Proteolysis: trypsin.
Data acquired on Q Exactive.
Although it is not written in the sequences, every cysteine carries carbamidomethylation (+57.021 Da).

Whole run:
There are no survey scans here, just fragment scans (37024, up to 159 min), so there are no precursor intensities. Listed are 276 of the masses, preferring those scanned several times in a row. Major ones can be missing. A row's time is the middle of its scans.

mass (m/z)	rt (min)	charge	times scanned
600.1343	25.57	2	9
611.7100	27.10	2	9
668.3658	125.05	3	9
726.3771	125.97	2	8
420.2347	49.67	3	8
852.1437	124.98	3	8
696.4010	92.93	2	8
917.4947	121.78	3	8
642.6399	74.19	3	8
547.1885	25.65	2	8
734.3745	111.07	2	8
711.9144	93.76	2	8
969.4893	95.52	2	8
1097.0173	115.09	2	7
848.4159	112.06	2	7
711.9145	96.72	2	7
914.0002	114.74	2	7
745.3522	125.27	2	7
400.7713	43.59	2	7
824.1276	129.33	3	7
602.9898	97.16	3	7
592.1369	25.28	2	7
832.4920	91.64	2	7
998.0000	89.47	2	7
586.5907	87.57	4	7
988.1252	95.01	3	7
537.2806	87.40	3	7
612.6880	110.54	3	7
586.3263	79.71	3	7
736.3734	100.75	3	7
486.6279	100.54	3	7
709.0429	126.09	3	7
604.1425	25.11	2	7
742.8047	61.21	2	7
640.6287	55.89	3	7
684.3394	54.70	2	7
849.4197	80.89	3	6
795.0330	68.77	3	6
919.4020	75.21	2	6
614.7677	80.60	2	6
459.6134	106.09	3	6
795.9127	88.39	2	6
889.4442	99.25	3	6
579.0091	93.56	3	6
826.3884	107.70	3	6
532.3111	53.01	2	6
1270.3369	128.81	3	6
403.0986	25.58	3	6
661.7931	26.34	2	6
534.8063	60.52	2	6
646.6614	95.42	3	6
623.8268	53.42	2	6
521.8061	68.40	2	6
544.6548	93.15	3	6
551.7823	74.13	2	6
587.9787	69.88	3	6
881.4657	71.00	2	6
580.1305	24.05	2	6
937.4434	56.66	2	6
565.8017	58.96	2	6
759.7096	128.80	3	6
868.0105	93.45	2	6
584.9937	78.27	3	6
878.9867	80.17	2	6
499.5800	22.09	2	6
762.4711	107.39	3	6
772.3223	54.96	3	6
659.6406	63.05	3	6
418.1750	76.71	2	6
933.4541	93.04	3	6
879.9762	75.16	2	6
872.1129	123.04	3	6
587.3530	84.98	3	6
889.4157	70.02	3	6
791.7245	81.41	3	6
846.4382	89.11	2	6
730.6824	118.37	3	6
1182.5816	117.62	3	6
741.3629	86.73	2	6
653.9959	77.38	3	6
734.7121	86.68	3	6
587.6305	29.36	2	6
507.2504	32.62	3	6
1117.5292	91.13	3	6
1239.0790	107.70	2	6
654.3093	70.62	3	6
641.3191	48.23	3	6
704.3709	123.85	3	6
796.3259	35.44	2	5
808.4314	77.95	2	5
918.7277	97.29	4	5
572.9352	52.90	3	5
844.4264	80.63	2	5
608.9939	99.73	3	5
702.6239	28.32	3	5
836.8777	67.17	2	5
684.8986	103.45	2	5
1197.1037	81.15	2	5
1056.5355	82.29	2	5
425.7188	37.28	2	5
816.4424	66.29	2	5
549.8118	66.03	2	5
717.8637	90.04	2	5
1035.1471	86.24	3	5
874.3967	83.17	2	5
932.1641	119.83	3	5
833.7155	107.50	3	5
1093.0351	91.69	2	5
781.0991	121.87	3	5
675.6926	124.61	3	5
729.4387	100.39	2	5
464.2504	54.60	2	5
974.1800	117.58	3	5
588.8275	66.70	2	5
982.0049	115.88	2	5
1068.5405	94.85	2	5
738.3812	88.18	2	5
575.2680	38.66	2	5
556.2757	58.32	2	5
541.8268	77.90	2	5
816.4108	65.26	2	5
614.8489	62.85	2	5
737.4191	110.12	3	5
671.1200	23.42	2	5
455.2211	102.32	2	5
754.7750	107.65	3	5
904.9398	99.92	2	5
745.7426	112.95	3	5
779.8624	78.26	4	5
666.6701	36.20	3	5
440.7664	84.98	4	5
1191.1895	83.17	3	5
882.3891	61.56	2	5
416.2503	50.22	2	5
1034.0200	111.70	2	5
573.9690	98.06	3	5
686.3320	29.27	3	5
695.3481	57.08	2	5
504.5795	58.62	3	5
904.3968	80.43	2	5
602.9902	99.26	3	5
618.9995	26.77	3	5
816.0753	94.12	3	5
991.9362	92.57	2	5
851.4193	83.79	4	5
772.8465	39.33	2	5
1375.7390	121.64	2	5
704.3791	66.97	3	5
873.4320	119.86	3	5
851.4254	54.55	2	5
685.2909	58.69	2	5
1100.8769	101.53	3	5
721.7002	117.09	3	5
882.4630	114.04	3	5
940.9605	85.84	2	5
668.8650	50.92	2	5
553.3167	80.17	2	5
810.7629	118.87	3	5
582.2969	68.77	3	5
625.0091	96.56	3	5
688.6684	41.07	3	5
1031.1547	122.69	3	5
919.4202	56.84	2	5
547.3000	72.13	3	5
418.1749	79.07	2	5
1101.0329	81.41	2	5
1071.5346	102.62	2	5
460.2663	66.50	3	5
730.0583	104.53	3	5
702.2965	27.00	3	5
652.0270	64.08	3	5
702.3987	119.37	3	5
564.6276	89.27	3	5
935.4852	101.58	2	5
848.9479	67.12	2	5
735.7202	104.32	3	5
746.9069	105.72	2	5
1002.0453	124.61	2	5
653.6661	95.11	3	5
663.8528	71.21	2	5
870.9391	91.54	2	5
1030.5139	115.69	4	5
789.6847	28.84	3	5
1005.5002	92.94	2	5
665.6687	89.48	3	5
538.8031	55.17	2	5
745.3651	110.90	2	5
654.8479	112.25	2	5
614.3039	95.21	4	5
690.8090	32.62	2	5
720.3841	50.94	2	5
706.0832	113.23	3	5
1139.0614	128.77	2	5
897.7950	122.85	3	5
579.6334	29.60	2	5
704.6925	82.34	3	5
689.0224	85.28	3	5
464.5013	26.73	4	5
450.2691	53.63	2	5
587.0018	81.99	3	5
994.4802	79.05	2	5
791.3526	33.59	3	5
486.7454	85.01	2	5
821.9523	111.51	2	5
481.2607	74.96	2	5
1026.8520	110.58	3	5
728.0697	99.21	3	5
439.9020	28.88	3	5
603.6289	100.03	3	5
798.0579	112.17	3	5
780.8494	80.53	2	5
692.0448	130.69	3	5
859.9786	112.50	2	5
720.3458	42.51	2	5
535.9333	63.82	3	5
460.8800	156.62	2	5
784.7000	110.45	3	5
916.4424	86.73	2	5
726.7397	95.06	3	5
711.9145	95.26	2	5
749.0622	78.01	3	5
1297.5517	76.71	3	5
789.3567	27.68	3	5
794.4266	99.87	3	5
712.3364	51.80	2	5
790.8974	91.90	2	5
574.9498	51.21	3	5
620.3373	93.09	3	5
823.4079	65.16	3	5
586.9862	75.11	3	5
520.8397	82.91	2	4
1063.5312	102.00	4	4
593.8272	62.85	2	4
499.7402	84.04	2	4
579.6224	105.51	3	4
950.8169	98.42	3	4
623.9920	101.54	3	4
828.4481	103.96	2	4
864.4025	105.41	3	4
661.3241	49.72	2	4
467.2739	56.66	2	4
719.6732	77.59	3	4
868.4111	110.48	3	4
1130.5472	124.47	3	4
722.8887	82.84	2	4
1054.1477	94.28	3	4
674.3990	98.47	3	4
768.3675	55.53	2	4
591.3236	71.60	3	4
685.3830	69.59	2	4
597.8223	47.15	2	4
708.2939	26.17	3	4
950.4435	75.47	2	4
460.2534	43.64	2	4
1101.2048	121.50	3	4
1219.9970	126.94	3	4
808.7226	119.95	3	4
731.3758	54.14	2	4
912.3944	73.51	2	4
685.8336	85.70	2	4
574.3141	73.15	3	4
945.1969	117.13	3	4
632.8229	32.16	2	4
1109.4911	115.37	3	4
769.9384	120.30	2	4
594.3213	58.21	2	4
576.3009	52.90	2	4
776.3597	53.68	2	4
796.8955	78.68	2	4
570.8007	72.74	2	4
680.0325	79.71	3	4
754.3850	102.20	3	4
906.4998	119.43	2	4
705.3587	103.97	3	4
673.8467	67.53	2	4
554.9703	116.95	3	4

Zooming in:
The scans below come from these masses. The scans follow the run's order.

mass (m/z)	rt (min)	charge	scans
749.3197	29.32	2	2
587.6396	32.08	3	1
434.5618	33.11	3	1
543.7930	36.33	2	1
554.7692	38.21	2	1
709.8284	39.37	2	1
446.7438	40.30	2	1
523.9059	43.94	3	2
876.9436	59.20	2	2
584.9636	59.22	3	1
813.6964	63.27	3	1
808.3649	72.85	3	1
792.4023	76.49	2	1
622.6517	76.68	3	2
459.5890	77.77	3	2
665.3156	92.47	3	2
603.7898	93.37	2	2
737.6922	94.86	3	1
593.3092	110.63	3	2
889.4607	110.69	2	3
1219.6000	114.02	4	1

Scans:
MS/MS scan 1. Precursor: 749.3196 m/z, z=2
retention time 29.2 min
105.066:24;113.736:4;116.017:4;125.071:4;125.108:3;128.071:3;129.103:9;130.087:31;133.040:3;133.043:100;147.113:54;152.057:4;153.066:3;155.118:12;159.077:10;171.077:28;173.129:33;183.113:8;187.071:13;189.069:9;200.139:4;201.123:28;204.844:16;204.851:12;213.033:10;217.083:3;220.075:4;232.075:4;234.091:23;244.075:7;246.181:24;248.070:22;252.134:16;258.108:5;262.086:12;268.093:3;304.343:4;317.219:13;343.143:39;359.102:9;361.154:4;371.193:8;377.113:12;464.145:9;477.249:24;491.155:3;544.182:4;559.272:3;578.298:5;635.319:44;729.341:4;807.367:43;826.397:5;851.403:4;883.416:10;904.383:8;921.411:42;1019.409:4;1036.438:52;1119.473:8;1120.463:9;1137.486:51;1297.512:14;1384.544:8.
Peptide: LSCTDNGDGTCAVK - firm
What each peak is: 129.103 y(1)-H2O+; 130.087 y(1)-NH3+; 133.043 Imm-C(cam); 147.113 y(1)+; 159.077 int(GT); 173.129 a(2)+; 183.113 b(2)-H2O+; 201.123 b(2)+; 217.083 int(TD); 220.075 int(SC-CO); 232.075 int(CA); 234.091 int(CT-CO); 244.075 int(CT-H2O); 246.181 y(2)+; 248.070 int(SC); 262.086 int(CT); 317.219 y(3)+; 343.143 b(3)-H2O+; 359.102 int(CTD-H2O); 361.154 b(3)+; 377.113 int(CTD); 464.145 int(SCTD); 477.249 y(4)+; 491.155 int(CTDN); 578.298 y(5)+; 635.319 y(6)+; 807.367 y(8)+; 904.383 y(9)-NH3+; 921.411 y(9)+; 1019.409 y(10)-NH3+; 1036.438 y(10)+; 1119.473 y(11)-H2O+; 1120.463 y(11)-NH3+; 1137.486 y(11)+; 1297.512 y(12)+; 1384.544 y(13)+

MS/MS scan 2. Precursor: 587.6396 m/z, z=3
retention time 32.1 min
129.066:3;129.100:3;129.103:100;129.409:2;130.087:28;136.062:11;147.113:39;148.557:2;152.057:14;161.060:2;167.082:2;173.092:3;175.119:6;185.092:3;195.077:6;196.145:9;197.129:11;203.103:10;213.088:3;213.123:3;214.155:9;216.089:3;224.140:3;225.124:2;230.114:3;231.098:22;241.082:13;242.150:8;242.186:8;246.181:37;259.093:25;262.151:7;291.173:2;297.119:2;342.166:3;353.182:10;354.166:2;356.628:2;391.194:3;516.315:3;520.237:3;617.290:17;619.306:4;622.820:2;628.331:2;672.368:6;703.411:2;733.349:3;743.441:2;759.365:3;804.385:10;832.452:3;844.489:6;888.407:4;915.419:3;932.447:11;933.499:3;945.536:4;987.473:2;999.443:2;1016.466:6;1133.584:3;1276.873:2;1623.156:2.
Peptide: EEIKQEATETRAEVK - firm
What each peak is: 129.103 y(1)-H2O+; 130.087 y(1)-NH3+; 147.113 y(1)+; 231.098 a(2)+; 241.082 b(2)-H2O+; 246.181 y(2)+; 259.093 b(2)+; 354.166 b(3)-H2O+; 628.331 b(5)+; 703.411 y(6)+; 832.452 y(7)+; 933.499 y(8)+; 1133.584 y(10)+

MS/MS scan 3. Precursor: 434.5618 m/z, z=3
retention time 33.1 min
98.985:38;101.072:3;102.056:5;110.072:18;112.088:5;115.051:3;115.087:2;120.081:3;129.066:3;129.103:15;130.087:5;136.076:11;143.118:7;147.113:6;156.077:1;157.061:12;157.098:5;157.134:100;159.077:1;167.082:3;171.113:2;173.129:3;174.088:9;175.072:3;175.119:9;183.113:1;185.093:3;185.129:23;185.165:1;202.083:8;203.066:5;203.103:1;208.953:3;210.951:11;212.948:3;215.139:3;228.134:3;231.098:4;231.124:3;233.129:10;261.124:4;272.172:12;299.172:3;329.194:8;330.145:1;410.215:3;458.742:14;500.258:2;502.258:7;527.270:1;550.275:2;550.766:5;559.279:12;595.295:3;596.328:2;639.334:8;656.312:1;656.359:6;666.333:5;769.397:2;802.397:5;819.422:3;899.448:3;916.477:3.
Peptide: ALNSPYGGGRPGR - firm
What each peak is: 112.088 Imm-R-NH3; 115.051 int(GG); 136.076 Imm-Y; 157.098 int(SP-CO); 157.134 a(2)+; 167.082 int(SP-H2O); 174.088 int(NS-CO); 175.119 y(1)+; 185.093 int(SP); 185.129 b(2)+; 202.083 int(NS); 228.134 int(LN); 233.129 int(PY-CO); 261.124 int(PY); 299.172 b(3)+; 329.194 y(3)+; 410.215 y(8)++; 458.742 y(9)++; 502.258 y(10)++; 550.275 y(11)-H2O++; 550.766 y(11)-NH3++; 559.279 y(11)++; 639.334 y(7)-NH3+; 656.359 y(7)+; 802.397 y(8)-NH3+; 819.422 y(8)+; 899.448 y(9)-NH3+; 916.477 y(9)+

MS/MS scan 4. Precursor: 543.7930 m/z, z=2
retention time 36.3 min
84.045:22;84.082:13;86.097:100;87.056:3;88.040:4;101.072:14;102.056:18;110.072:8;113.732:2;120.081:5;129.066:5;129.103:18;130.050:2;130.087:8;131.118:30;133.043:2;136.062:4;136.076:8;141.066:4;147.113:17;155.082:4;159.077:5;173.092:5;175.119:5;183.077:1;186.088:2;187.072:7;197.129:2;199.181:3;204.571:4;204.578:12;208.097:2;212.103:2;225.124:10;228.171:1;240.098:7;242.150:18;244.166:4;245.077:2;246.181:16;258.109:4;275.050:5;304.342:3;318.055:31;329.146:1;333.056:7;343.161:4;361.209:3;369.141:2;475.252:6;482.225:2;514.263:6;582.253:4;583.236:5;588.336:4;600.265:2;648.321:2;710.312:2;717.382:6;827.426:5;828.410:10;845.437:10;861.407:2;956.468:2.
Peptide: LQQELNDVK - firm
What each peak is: 84.045 Imm-E-H2O; 84.082 Imm-K-NH3; 86.097 Imm-L/I; 87.056 Imm-N; 88.040 Imm-D; 101.072 Imm-Q; 102.056 Imm-E; 129.103 y(1)-H2O+; 130.087 y(1)-NH3+; 147.113 y(1)+; 225.124 b(2)-NH3+; 228.171 y(2)-H2O+; 240.098 int(QE-H2O); 242.150 b(2)+; 246.181 y(2)+; 258.109 int(QE); 329.146 int(NDV); 343.161 int(LND); 361.209 y(3)+; 475.252 y(4)+; 482.225 b(4)-NH3+; 588.336 y(5)+; 717.382 y(6)+; 827.426 y(7)-H2O+; 828.410 y(7)-NH3+; 845.437 y(7)+; 956.468 y(8)-NH3+

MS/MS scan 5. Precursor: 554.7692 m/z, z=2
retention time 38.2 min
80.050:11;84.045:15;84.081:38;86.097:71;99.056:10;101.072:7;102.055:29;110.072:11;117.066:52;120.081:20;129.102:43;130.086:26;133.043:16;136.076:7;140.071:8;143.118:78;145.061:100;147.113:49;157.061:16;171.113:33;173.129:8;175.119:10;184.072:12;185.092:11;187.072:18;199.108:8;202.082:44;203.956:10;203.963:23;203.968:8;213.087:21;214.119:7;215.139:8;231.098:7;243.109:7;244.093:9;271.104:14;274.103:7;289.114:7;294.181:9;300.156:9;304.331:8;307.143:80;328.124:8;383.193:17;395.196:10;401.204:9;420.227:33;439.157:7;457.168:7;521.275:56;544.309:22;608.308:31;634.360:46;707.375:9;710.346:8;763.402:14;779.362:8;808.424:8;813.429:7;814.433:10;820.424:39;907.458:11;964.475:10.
Peptide: SGGSGEITLCK - firm
What each peak is: 84.045 Imm-E-H2O; 84.081 Imm-K-NH3; 86.097 Imm-L/I; 102.055 Imm-E; 117.066 a(2)+; 129.102 y(1)-H2O+; 130.086 y(1)-NH3+; 133.043 Imm-C(cam); 145.061 b(2)+; 147.113 y(1)+; 184.072 b(3)-H2O+; 187.072 int(GE); 202.082 b(3)+; 215.139 int(IT); 271.104 b(4)-H2O+; 274.103 int(SGE); 289.114 b(4)+; 300.156 int(GEI); 307.143 y(2)+; 328.124 b(5)-H2O+; 401.204 int(GEIT); 420.227 y(3)+; 457.168 b(6)-H2O+; 521.275 y(4)+; 634.360 y(5)+; 763.402 y(6)+; 820.424 y(7)+; 907.458 y(8)+; 964.475 y(9)+

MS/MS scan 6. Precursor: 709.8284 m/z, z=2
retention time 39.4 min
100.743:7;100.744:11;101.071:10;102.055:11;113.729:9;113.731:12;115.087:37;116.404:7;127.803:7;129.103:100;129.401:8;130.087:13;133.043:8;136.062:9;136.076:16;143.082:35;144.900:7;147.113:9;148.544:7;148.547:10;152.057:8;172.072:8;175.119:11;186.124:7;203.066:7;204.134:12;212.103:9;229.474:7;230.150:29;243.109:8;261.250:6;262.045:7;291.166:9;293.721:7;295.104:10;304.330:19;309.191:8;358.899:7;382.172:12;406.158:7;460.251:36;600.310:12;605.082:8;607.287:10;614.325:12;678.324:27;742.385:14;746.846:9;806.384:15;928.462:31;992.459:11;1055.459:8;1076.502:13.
Peptide: TGGPNWQAM[Oxidation]PTSR - good
What each peak is: 101.071 Imm-Q; 175.119 y(1)+; 460.251 y(4)+; 607.287 y(5)+; 614.325 y(6)-CH4SO+; 678.324 y(6)+; 742.385 y(7)-CH4SO+; 806.384 y(7)+; 928.462 y(8)-CH4SO+; 992.459 y(8)+

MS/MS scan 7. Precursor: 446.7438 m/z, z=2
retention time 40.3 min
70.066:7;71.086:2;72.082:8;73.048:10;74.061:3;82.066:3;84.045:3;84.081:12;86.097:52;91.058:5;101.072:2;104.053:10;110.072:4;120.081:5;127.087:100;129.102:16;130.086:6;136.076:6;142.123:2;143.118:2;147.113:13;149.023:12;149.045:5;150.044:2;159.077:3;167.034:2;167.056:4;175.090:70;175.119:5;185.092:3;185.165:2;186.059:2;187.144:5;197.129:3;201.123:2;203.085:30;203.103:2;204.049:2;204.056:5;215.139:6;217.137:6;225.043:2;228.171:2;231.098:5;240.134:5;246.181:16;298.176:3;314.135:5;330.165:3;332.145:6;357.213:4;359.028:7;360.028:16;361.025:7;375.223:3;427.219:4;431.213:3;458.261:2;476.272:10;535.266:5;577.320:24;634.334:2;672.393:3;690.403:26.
Peptide: AMLTTEVK - firm
What each peak is: 72.082 Imm-V; 74.061 Imm-T; 84.045 Imm-E-H2O; 84.081 Imm-K-NH3; 86.097 Imm-L/I; 104.053 Imm-M; 129.102 y(1)-H2O+; 130.086 y(1)-NH3+; 147.113 y(1)+; 175.090 a(2)+; 185.092 int(TT-H2O); 187.144 int(LT-CO); 197.129 int(LT-H2O); 203.085 b(2)+; 203.103 int(TT); 215.139 int(LT); 228.171 y(2)-H2O+; 231.098 int(TE); 246.181 y(2)+; 314.135 int(TTE-H2O); 330.165 int(TEV); 332.145 int(TTE); 357.213 y(3)-H2O+; 375.223 y(3)+; 431.213 int(TTEV); 458.261 y(4)-H2O+; 476.272 y(4)+; 577.320 y(5)+; 672.393 y(6)-H2O+; 690.403 y(6)+

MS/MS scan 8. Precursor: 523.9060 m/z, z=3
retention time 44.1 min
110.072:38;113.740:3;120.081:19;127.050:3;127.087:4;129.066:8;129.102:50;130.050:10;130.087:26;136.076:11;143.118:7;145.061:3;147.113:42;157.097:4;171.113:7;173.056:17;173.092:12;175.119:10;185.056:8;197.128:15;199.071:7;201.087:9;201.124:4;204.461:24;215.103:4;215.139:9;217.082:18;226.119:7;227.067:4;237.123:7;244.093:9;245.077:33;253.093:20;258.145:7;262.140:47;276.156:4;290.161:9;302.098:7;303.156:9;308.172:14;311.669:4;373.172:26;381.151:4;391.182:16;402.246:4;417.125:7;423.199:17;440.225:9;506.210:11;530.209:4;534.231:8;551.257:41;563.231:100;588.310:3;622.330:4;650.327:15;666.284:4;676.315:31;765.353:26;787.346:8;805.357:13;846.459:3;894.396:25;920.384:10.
Peptide: GLHDQVDELGN[Deamidated]EDK - firm
What each peak is: 110.072 Imm-H; 129.102 y(1)-H2O+; 130.087 y(1)-NH3+; 143.118 a(2)+; 145.061 int(GN[Deamidated]-CO); 147.113 y(1)+; 171.113 b(2)+; 173.056 int(GN[Deamidated]); 215.103 int(VD); 217.082 int(DE-CO); 227.067 int(DE-H2O); 244.093 int(DQ); 245.077 int(DE); 253.093 int(HD); 262.140 y(2)+; 290.161 b(3)-H2O+; 302.098 int(GN[Deamidated]E); 308.172 b(3)+; 373.172 y(3)-H2O+; 381.151 int(HDQ); 391.182 y(3)+; 417.125 int(GN[Deamidated]ED); 423.199 b(4)+; 506.210 y(4)+; 534.231 b(5)-NH3+; 551.257 b(5)+; 563.231 y(5)+; 622.330 a(6)+; 650.327 b(6)+; 676.315 y(6)+; 765.353 b(7)+; 787.346 y(7)-H2O+; 805.357 y(7)+; 894.396 b(8)+; 920.384 y(8)+

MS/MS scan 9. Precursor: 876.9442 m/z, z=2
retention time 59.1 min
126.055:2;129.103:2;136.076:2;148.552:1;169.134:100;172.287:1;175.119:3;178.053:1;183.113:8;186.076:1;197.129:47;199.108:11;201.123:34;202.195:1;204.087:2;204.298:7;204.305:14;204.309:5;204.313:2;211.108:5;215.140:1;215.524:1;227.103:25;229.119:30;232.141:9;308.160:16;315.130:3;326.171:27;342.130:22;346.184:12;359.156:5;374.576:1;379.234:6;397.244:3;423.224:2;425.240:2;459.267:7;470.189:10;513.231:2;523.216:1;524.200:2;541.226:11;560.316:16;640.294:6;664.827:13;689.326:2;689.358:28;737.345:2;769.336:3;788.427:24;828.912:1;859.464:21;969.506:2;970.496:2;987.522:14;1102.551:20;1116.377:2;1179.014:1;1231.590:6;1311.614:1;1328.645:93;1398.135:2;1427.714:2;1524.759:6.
Peptide: EVPVPEDQAVETINGR - firm
What each peak is: 169.134 int(VP-CO); 175.119 y(1)+; 197.129 int(VP); 199.108 int(PE-CO); 201.123 a(2)+; 211.108 b(2)-H2O+; 215.140 int(TI); 227.103 int(PE); 229.119 b(2)+; 232.141 y(2)+; 308.160 b(3)-H2O+; 315.130 int(DQA); 326.171 b(3)+; 342.130 int(PED); 346.184 y(3)+; 397.244 a(4)+; 423.224 int(PVPE); 425.240 b(4)+; 459.267 y(4)+; 470.189 int(PEDQ); 541.226 int(PEDQA); 560.316 y(5)+; 640.294 int(PEDQAV); 664.827 y(12)++; 689.358 y(6)+; 788.427 y(7)+; 859.464 y(8)+; 969.506 y(9)-H2O+; 970.496 y(9)-NH3+; 987.522 y(9)+; 1102.551 y(10)+; 1231.590 y(11)+; 1311.614 y(12)-NH3+; 1328.645 y(12)+; 1427.714 y(13)+; 1524.759 y(14)+

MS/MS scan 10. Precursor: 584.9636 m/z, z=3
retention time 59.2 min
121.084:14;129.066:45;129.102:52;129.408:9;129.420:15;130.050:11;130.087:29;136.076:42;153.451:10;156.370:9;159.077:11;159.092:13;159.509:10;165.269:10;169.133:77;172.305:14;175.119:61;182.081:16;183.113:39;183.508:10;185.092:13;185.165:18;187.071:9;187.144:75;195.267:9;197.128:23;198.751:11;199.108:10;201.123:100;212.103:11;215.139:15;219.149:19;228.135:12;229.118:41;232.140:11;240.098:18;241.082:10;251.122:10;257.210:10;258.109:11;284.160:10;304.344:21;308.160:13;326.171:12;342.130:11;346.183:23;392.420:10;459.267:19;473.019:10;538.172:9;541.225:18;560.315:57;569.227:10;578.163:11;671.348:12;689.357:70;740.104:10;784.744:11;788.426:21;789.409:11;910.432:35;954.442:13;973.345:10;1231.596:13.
The same neutral mass as scan 9, in a different charge state and at about the same time. Recurring here: that scan's y(1)+, y(2)+, y(3)+, y(4)+, y(5)+, y(6)+, y(7)+ and y(11)+.
Peptide: EVPVPEDQAVETINGR - firm
What each peak is: 175.119 y(1)+; 201.123 a(2)+; 229.118 b(2)+; 232.140 y(2)+; 308.160 b(3)-H2O+; 326.171 b(3)+; 342.130 int(PED); 346.183 y(3)+; 459.267 y(4)+; 541.225 int(PEDQA); 560.315 y(5)+; 671.348 y(6)-H2O+; 689.357 y(6)+; 788.426 y(7)+; 1231.596 y(11)+

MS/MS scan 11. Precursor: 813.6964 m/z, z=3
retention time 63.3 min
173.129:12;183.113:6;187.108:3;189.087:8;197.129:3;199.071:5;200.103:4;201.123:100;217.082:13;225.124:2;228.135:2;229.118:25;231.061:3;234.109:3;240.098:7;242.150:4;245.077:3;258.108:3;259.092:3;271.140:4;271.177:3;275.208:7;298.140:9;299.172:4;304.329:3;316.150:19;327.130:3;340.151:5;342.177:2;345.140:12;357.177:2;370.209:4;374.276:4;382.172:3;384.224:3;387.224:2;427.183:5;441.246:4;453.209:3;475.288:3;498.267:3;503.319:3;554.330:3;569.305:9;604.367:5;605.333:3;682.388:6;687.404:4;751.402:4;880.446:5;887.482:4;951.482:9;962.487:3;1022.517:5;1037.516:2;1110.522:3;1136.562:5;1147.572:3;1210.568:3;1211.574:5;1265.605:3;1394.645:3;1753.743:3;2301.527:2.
Peptide: DLSEQLDDEEENAAEM[Oxidation]TEVKK - firm
What each peak is: 189.087 int(SE-CO); 199.071 int(SE-H2O); 201.123 a(2)+; 217.082 int(SE); 229.118 b(2)+; 231.061 int(DD); 240.098 int(EQ-H2O); 242.150 int(QL); 245.077 int(DE); 258.108 int(EQ); 259.092 int(EE); 275.208 y(2)+; 298.140 b(3)-H2O+; 316.150 b(3)+; 327.130 int(SEQ-H2O); 345.140 int(SEQ); 357.177 int(QLD); 374.276 y(3)+; 427.183 b(4)-H2O+; 503.319 y(4)+; 604.367 y(5)+; 687.404 y(6)-CH4SO+; 751.402 y(6)+; 880.446 y(7)+; 887.482 y(8)-CH4SO+; 951.482 y(8)+; 1022.517 y(9)+; 1136.562 y(10)+; 1265.605 y(11)+; 1394.645 y(12)+; 1753.743 y(15)+

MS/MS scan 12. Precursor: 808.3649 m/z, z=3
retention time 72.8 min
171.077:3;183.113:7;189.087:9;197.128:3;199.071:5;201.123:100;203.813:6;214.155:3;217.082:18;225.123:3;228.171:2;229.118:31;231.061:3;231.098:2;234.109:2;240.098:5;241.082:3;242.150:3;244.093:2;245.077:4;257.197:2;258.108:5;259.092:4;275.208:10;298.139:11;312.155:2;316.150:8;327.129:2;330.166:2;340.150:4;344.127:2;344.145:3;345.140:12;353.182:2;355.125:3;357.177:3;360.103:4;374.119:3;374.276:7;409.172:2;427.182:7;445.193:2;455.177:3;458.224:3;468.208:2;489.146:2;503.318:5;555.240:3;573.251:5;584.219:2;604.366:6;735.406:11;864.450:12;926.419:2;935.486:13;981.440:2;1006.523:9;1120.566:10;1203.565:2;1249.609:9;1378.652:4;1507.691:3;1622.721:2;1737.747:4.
Relative to scan 11, this peptide measures about 15.99 Da lighter. The peaks in common include that scan's b(2)+, b(3)+, y(2)+, y(3)+, y(4)+ and y(5)+. Shifted by that mass: scan 11's y(6)+ to 735.406, y(7)+ to 864.450, y(8)+ to 935.486, y(9)+ to 1006.523, y(10)+ to 1120.566.
Peptide: DLSEQLDDEEENAAEMTEVKK - firm
What each peak is: 189.087 int(SE-CO); 199.071 int(SE-H2O); 201.123 a(2)+; 214.155 int(QL-CO); 217.082 int(SE); 228.171 int(VK); 229.118 b(2)+; 231.061 int(DD); 231.098 int(TE); 240.098 int(EQ-H2O); 241.082 int(EE-H2O); 242.150 int(QL); 244.093 int(EN); 245.077 int(DE); 257.197 y(2)-H2O+; 258.108 int(EQ); 259.092 int(EE); 275.208 y(2)+; 298.139 b(3)-H2O+; 312.155 int(LSE-H2O); 316.150 b(3)+; 327.129 int(SEQ-H2O); 330.166 int(LSE); 344.145 int(LDD); 345.140 int(SEQ); 357.177 int(QLD); 360.103 int(DDE); 374.119 int(DEE); 374.276 y(3)+; 427.182 b(4)-H2O+; 445.193 b(4)+; 458.224 int(LSEQ); 489.146 int(DDEE); 503.318 y(4)+; 555.240 b(5)-H2O+; 573.251 b(5)+; 604.366 y(5)+; 735.406 y(6)+; 864.450 y(7)+; 935.486 y(8)+; 981.440 y(17)-NH3++; 1006.523 y(9)+; 1120.566 y(10)+; 1249.609 y(11)+; 1378.652 y(12)+; 1507.691 y(13)+; 1622.721 y(14)+; 1737.747 y(15)+

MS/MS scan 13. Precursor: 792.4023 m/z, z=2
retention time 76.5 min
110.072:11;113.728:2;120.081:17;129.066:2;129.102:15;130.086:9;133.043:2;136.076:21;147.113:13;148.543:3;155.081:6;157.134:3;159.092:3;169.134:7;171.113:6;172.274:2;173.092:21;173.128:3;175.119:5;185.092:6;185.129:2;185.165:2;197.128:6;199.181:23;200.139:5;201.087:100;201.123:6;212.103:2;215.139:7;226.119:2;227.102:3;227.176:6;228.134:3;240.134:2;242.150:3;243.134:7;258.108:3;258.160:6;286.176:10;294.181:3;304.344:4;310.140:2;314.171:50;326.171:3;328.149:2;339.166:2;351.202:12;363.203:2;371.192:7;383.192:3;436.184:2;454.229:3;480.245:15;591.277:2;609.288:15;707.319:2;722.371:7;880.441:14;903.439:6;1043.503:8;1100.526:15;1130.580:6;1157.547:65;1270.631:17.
Peptide: AEIIGGYSAIEEGFK - firm
What each peak is: 120.081 Imm-F; 129.102 y(1)-H2O+; 130.086 y(1)-NH3+; 136.076 Imm-Y; 147.113 y(1)+; 157.134 int(AI-CO); 171.113 int(IG); 173.092 a(2)+; 185.129 int(AI); 199.181 int(II-CO); 201.087 b(2)+; 215.139 int(EI-CO); 227.176 int(II); 228.134 int(IGG); 243.134 int(EI); 286.176 a(3)+; 294.181 y(2)+; 314.171 b(3)+; 351.202 y(3)+; 480.245 y(4)+; 591.277 y(5)-H2O+; 609.288 y(5)+; 722.371 y(6)+; 880.441 y(8)+; 1043.503 y(9)+; 1100.526 y(10)+; 1157.547 y(11)+; 1270.631 y(12)+

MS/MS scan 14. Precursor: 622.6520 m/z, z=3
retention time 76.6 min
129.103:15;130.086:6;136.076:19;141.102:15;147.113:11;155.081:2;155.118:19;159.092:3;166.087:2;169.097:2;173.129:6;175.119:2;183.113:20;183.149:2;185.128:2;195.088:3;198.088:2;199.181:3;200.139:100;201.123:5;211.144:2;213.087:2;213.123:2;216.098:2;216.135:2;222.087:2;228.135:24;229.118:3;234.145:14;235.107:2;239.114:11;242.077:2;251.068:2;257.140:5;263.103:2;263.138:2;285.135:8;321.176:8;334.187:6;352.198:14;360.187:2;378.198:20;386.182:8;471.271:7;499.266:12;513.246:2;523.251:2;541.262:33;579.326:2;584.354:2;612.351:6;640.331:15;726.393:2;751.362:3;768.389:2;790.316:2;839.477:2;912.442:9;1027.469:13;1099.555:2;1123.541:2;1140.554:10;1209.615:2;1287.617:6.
Peptide: NIITHFIDGSQVYGSSK - firm
What each peak is: 129.103 y(1)-H2O+; 130.086 y(1)-NH3+; 136.076 Imm-Y; 147.113 y(1)+; 198.088 int(SQ-H2O); 200.139 a(2)+; 201.123 int(ID-CO); 216.098 int(SQ); 216.135 y(2)-H2O+; 228.135 b(2)+; 229.118 int(ID); 234.145 y(2)+; 239.114 int(TH); 257.140 int(HF-CO); 263.138 int(VY); 285.135 int(HF); 321.176 y(3)+; 334.187 int(ITH-H2O); 352.198 int(ITH); 360.187 y(4)-H2O+; 378.198 y(4)+; 386.182 int(THF); 499.266 int(ITHF); 513.246 int(HFID); 523.251 y(5)-H2O+; 541.262 y(5)+; 579.326 b(5)+; 640.331 y(6)+; 726.393 b(6)+; 751.362 y(7)-NH3+; 768.389 y(7)+; 839.477 b(7)+; 912.442 y(9)+; 1027.469 y(10)+; 1140.554 y(11)+; 1287.617 y(12)+

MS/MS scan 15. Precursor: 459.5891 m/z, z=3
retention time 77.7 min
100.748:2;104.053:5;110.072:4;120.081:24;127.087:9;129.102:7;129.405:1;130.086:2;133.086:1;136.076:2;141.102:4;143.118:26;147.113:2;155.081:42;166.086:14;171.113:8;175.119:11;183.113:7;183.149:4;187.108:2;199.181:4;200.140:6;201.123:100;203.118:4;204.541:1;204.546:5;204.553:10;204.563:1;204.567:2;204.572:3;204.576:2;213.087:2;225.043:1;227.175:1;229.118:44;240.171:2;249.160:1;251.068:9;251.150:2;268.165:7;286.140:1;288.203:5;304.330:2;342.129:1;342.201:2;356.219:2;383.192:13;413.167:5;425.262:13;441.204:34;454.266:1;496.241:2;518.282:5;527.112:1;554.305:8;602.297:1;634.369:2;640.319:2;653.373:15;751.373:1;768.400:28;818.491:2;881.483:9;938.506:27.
Peptide: DLLPGIDVEHLR - firm
What each peak is: 110.072 Imm-H; 127.087 int(PG-CO); 143.118 int(GI-CO); 155.081 int(PG); 171.113 int(GI); 175.119 y(1)+; 199.181 int(LL-CO); 201.123 a(2)+; 227.175 int(LL); 229.118 b(2)+; 251.150 int(HL); 268.165 int(LPG); 286.140 int(GID); 288.203 y(2)+; 342.201 b(3)+; 383.192 int(PGID); 425.262 y(3)+; 518.282 y(9)++; 554.305 y(4)+; 653.373 y(5)+; 751.373 y(6)-NH3+; 768.400 y(6)+; 881.483 y(7)+; 938.506 y(8)+

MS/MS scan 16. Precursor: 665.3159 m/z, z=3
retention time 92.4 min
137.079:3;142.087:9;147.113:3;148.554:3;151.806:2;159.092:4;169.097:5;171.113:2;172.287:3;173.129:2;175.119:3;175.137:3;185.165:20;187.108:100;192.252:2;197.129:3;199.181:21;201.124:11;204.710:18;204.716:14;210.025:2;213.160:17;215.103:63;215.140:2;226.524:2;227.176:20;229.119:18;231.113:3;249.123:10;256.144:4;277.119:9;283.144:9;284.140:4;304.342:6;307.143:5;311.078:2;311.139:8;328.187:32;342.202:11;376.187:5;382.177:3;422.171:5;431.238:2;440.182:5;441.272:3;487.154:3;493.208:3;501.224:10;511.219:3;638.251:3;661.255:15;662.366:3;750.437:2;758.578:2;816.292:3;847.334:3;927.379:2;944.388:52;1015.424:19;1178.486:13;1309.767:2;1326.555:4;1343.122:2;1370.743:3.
Peptide: DVILVEFYAPWCGHCK - firm
What each peak is: 147.113 y(1)+; 159.092 Imm-W; 169.097 int(AP); 185.165 int(VI-CO); 187.108 a(2)+; 199.181 int(IL-CO); 201.124 int(VE-CO); 213.160 int(VI); 215.103 b(2)+; 227.176 int(IL); 229.119 int(VE); 249.123 int(EF-CO); 256.144 int(PW-CO); 277.119 int(EF); 283.144 int(FY-CO); 284.140 int(PW); 307.143 y(2)+; 311.139 int(FY); 328.187 b(3)+; 342.202 int(LVE); 376.187 int(VEF); 382.177 int(FYA); 422.171 int(EFY-H2O); 440.182 int(EFY); 441.272 b(4)+; 501.224 y(4)+; 511.219 int(EFYA); 638.251 int(PWCGH); 661.255 y(5)+; 847.334 y(6)+; 944.388 y(7)+; 1015.424 y(8)+; 1178.486 y(9)+

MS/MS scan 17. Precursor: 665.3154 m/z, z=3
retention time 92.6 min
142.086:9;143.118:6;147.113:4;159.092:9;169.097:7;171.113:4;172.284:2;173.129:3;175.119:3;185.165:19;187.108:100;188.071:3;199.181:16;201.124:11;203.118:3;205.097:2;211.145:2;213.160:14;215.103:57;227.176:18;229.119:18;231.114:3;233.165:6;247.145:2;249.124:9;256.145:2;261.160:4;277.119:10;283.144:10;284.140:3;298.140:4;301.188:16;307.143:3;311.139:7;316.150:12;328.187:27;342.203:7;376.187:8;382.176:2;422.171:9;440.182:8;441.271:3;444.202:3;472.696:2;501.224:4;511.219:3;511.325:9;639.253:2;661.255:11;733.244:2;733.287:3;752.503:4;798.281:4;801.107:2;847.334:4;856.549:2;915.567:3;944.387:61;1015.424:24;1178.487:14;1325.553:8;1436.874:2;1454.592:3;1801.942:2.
Same precursor as scan 16 and at about the same time. The peaks in common include scan 16's y(1)+, y(2)+, y(4)+, y(5)+, y(6)+, y(7)+, y(8)+ and y(9)+.
Peptide: DVILVEFYAPWCGHCK - firm
What each peak is: 147.113 y(1)+; 159.092 Imm-W; 169.097 int(AP); 185.165 int(VI-CO); 187.108 a(2)+; 199.181 int(IL-CO); 201.124 int(VE-CO); 213.160 int(VI); 215.103 b(2)+; 227.176 int(IL); 229.119 int(VE); 249.124 int(EF-CO); 256.145 int(PW-CO); 277.119 int(EF); 283.144 int(FY-CO); 284.140 int(PW); 307.143 y(2)+; 311.139 int(FY); 328.187 b(3)+; 342.203 int(LVE); 376.187 int(VEF); 382.176 int(FYA); 422.171 int(EFY-H2O); 440.182 int(EFY); 441.271 b(4)+; 444.202 y(3)+; 472.696 y(7)++; 501.224 y(4)+; 511.219 int(EFYA); 661.255 y(5)+; 798.281 int(PWCGHC); 847.334 y(6)+; 944.387 y(7)+; 1015.424 y(8)+; 1178.487 y(9)+; 1325.553 y(10)+; 1454.592 y(11)+

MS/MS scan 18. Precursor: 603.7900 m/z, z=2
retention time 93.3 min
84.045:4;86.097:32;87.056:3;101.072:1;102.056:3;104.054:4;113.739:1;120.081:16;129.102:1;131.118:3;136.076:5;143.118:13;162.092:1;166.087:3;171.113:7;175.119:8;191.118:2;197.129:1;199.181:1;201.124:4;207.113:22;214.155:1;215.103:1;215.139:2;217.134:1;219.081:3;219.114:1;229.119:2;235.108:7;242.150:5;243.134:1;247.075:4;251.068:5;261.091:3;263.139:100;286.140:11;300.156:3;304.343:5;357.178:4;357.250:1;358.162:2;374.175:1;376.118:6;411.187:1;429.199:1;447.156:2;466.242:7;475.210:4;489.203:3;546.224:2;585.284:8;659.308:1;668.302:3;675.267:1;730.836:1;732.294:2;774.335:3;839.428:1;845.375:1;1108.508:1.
Peptide: AVDMELDAVPF - firm
What each peak is: 84.045 Imm-E-H2O; 86.097 Imm-L/I; 102.056 Imm-E; 104.054 Imm-M; 120.081 Imm-F; 143.118 a(2)+; 166.087 y(1)+; 171.113 b(2)+; 197.129 int(VP); 201.124 int(LD-CO); 215.103 int(VD); 215.139 int(EL-CO); 219.081 int(DM-CO); 229.119 int(LD); 243.134 int(EL); 247.075 int(DM); 261.091 int(ME); 263.139 y(2)+; 286.140 b(3)+; 300.156 int(LDA); 358.162 int(ELD); 374.175 int(MEL); 376.118 int(DME); 429.199 int(ELDA); 489.203 int(DMEL); 546.224 b(5)+; 659.308 b(6)+; 774.335 b(7)+; 845.375 b(8)+

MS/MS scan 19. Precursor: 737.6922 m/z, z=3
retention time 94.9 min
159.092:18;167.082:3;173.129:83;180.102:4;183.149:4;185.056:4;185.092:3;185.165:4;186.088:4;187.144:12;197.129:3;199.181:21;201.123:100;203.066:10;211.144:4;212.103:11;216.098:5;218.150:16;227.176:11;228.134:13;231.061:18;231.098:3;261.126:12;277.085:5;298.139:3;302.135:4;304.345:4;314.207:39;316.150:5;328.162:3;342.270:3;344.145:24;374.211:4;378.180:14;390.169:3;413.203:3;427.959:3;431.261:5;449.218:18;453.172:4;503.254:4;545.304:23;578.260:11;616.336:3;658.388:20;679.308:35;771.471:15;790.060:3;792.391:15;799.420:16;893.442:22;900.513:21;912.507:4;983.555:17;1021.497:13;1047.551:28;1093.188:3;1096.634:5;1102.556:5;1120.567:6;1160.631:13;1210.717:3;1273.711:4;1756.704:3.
Peptide: DDLFNTNASIVQTLTEACAK - firm
What each peak is: 201.123 y(2)-NH3+; 203.066 a(2)+; 218.150 y(2)+; 231.061 b(2)+; 302.135 int(TEA); 316.150 a(3)+; 344.145 b(3)+; 378.180 y(3)+; 449.218 y(4)+; 578.260 y(5)+; 679.308 y(6)+; 792.391 y(7)+; 893.442 y(8)+; 1021.497 y(9)+; 1102.556 y(10)-H2O+; 1120.567 y(10)+

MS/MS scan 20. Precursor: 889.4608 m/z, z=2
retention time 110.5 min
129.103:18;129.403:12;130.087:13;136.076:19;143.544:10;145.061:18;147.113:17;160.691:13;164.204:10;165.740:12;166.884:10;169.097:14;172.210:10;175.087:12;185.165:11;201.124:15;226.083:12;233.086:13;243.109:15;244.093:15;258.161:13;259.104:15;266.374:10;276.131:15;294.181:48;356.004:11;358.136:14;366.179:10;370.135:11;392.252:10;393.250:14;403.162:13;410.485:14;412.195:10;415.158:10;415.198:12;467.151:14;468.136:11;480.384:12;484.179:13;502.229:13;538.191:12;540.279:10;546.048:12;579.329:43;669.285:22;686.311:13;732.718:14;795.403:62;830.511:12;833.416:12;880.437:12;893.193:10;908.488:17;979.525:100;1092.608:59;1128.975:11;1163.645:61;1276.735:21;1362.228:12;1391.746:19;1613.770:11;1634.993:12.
Peptide: SGNQDLAIALSEWVFK - firm
What each peak is: 129.103 y(1)-H2O+; 130.087 y(1)-NH3+; 145.061 b(2)+; 147.113 y(1)+; 201.124 int(LS); 243.109 int(NQ); 244.093 int(QD); 259.104 b(3)+; 294.181 y(2)+; 358.136 int(NQD); 370.135 b(4)-NH3+; 393.250 y(3)+; 403.162 int(SEW); 415.158 int(GNQD); 415.198 int(EWV); 484.179 b(5)-H2O+; 502.229 int(SEWV); 579.329 y(4)+; 669.285 b(7)-NH3+; 686.311 b(7)+; 795.403 y(6)+; 908.488 y(7)+; 979.525 y(8)+; 1092.608 y(9)+; 1163.645 y(10)+; 1276.735 y(11)+; 1391.746 y(12)+

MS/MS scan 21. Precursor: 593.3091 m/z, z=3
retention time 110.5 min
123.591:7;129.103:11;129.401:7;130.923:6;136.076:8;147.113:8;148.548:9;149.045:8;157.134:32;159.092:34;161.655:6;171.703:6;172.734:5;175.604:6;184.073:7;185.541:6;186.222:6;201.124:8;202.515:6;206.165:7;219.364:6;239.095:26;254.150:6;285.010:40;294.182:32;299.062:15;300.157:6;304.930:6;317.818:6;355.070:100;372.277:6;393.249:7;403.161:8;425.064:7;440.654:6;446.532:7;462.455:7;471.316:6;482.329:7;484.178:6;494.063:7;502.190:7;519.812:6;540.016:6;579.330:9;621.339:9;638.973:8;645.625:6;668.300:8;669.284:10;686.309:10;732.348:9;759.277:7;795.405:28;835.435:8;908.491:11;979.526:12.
The same neutral mass as scan 20, at another charge and at about the same time. Shared peaks include scan 20's b(7)+, y(1)+, y(2)+, y(3)+, y(4)+, y(6)+, y(7)+ and y(8)+.
Peptide: SGNQDLAIALSEWVFK - firm
What each peak is: 129.103 y(1)-H2O+; 147.113 y(1)+; 159.092 Imm-W; 294.182 y(2)+; 300.157 int(DLA); 393.249 y(3)+; 403.161 int(SEW); 484.178 b(5)-H2O+; 502.190 b(5)+; 579.330 y(4)+; 668.300 b(7)-H2O+; 669.284 b(7)-NH3+; 686.309 b(7)+; 795.405 y(6)+; 908.491 y(7)+; 979.526 y(8)+

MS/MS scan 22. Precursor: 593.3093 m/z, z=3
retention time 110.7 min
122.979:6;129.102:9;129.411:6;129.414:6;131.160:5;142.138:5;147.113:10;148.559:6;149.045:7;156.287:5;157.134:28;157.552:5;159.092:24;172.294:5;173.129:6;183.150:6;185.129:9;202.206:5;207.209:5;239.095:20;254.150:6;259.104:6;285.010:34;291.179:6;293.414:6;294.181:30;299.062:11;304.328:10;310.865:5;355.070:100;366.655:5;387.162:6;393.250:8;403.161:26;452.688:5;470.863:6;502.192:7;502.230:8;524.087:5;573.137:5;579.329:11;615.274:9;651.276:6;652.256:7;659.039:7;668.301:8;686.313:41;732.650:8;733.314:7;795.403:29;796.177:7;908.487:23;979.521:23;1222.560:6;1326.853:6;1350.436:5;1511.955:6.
The same precursor as scan 21 and at about the same time. Recurring here: that scan's b(7)+, y(1)+, y(2)+, y(3)+, y(4)+, y(6)+, y(7)+ and y(8)+.
Peptide: SGNQDLAIALSEWVFK - firm
What each peak is: 129.102 y(1)-H2O+; 147.113 y(1)+; 159.092 Imm-W; 259.104 b(3)+; 294.181 y(2)+; 387.162 b(4)+; 393.250 y(3)+; 403.161 int(SEW); 502.192 b(5)+; 502.230 int(SEWV); 579.329 y(4)+; 615.274 b(6)+; 668.301 b(7)-H2O+; 686.313 b(7)+; 795.403 y(6)+; 908.487 y(7)+; 979.521 y(8)+

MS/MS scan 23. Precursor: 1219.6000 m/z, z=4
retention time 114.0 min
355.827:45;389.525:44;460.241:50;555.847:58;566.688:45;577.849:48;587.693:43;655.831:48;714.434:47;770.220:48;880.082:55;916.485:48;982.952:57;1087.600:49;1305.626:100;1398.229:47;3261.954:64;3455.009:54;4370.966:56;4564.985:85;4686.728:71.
Peptide: unidentified

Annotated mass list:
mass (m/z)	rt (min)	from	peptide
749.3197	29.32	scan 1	LSCTDNGDGTCAVK
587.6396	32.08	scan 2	EEIKQEATETRAEVK
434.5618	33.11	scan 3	ALNSPYGGGRPGR
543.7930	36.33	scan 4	LQQELNDVK
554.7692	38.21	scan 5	SGGSGEITLCK
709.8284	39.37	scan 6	TGGPNWQAM[Oxidation]PTSR
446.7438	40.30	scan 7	AMLTTEVK
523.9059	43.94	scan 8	GLHDQVDELGN[Deamidated]EDK
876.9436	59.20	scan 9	EVPVPEDQAVETINGR
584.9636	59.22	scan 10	EVPVPEDQAVETINGR
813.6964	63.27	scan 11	DLSEQLDDEEENAAEM[Oxidation]TEVKK
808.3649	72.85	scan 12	DLSEQLDDEEENAAEMTEVKK
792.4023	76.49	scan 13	AEIIGGYSAIEEGFK
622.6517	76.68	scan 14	NIITHFIDGSQVYGSSK
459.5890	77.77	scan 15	DLLPGIDVEHLR
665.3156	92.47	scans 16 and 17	DVILVEFYAPWCGHCK
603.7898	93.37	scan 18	AVDMELDAVPF
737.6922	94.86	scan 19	DDLFNTNASIVQTLTEACAK
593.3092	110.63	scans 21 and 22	SGNQDLAIALSEWVFK
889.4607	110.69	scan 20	SGNQDLAIALSEWVFK
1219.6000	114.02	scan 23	unknown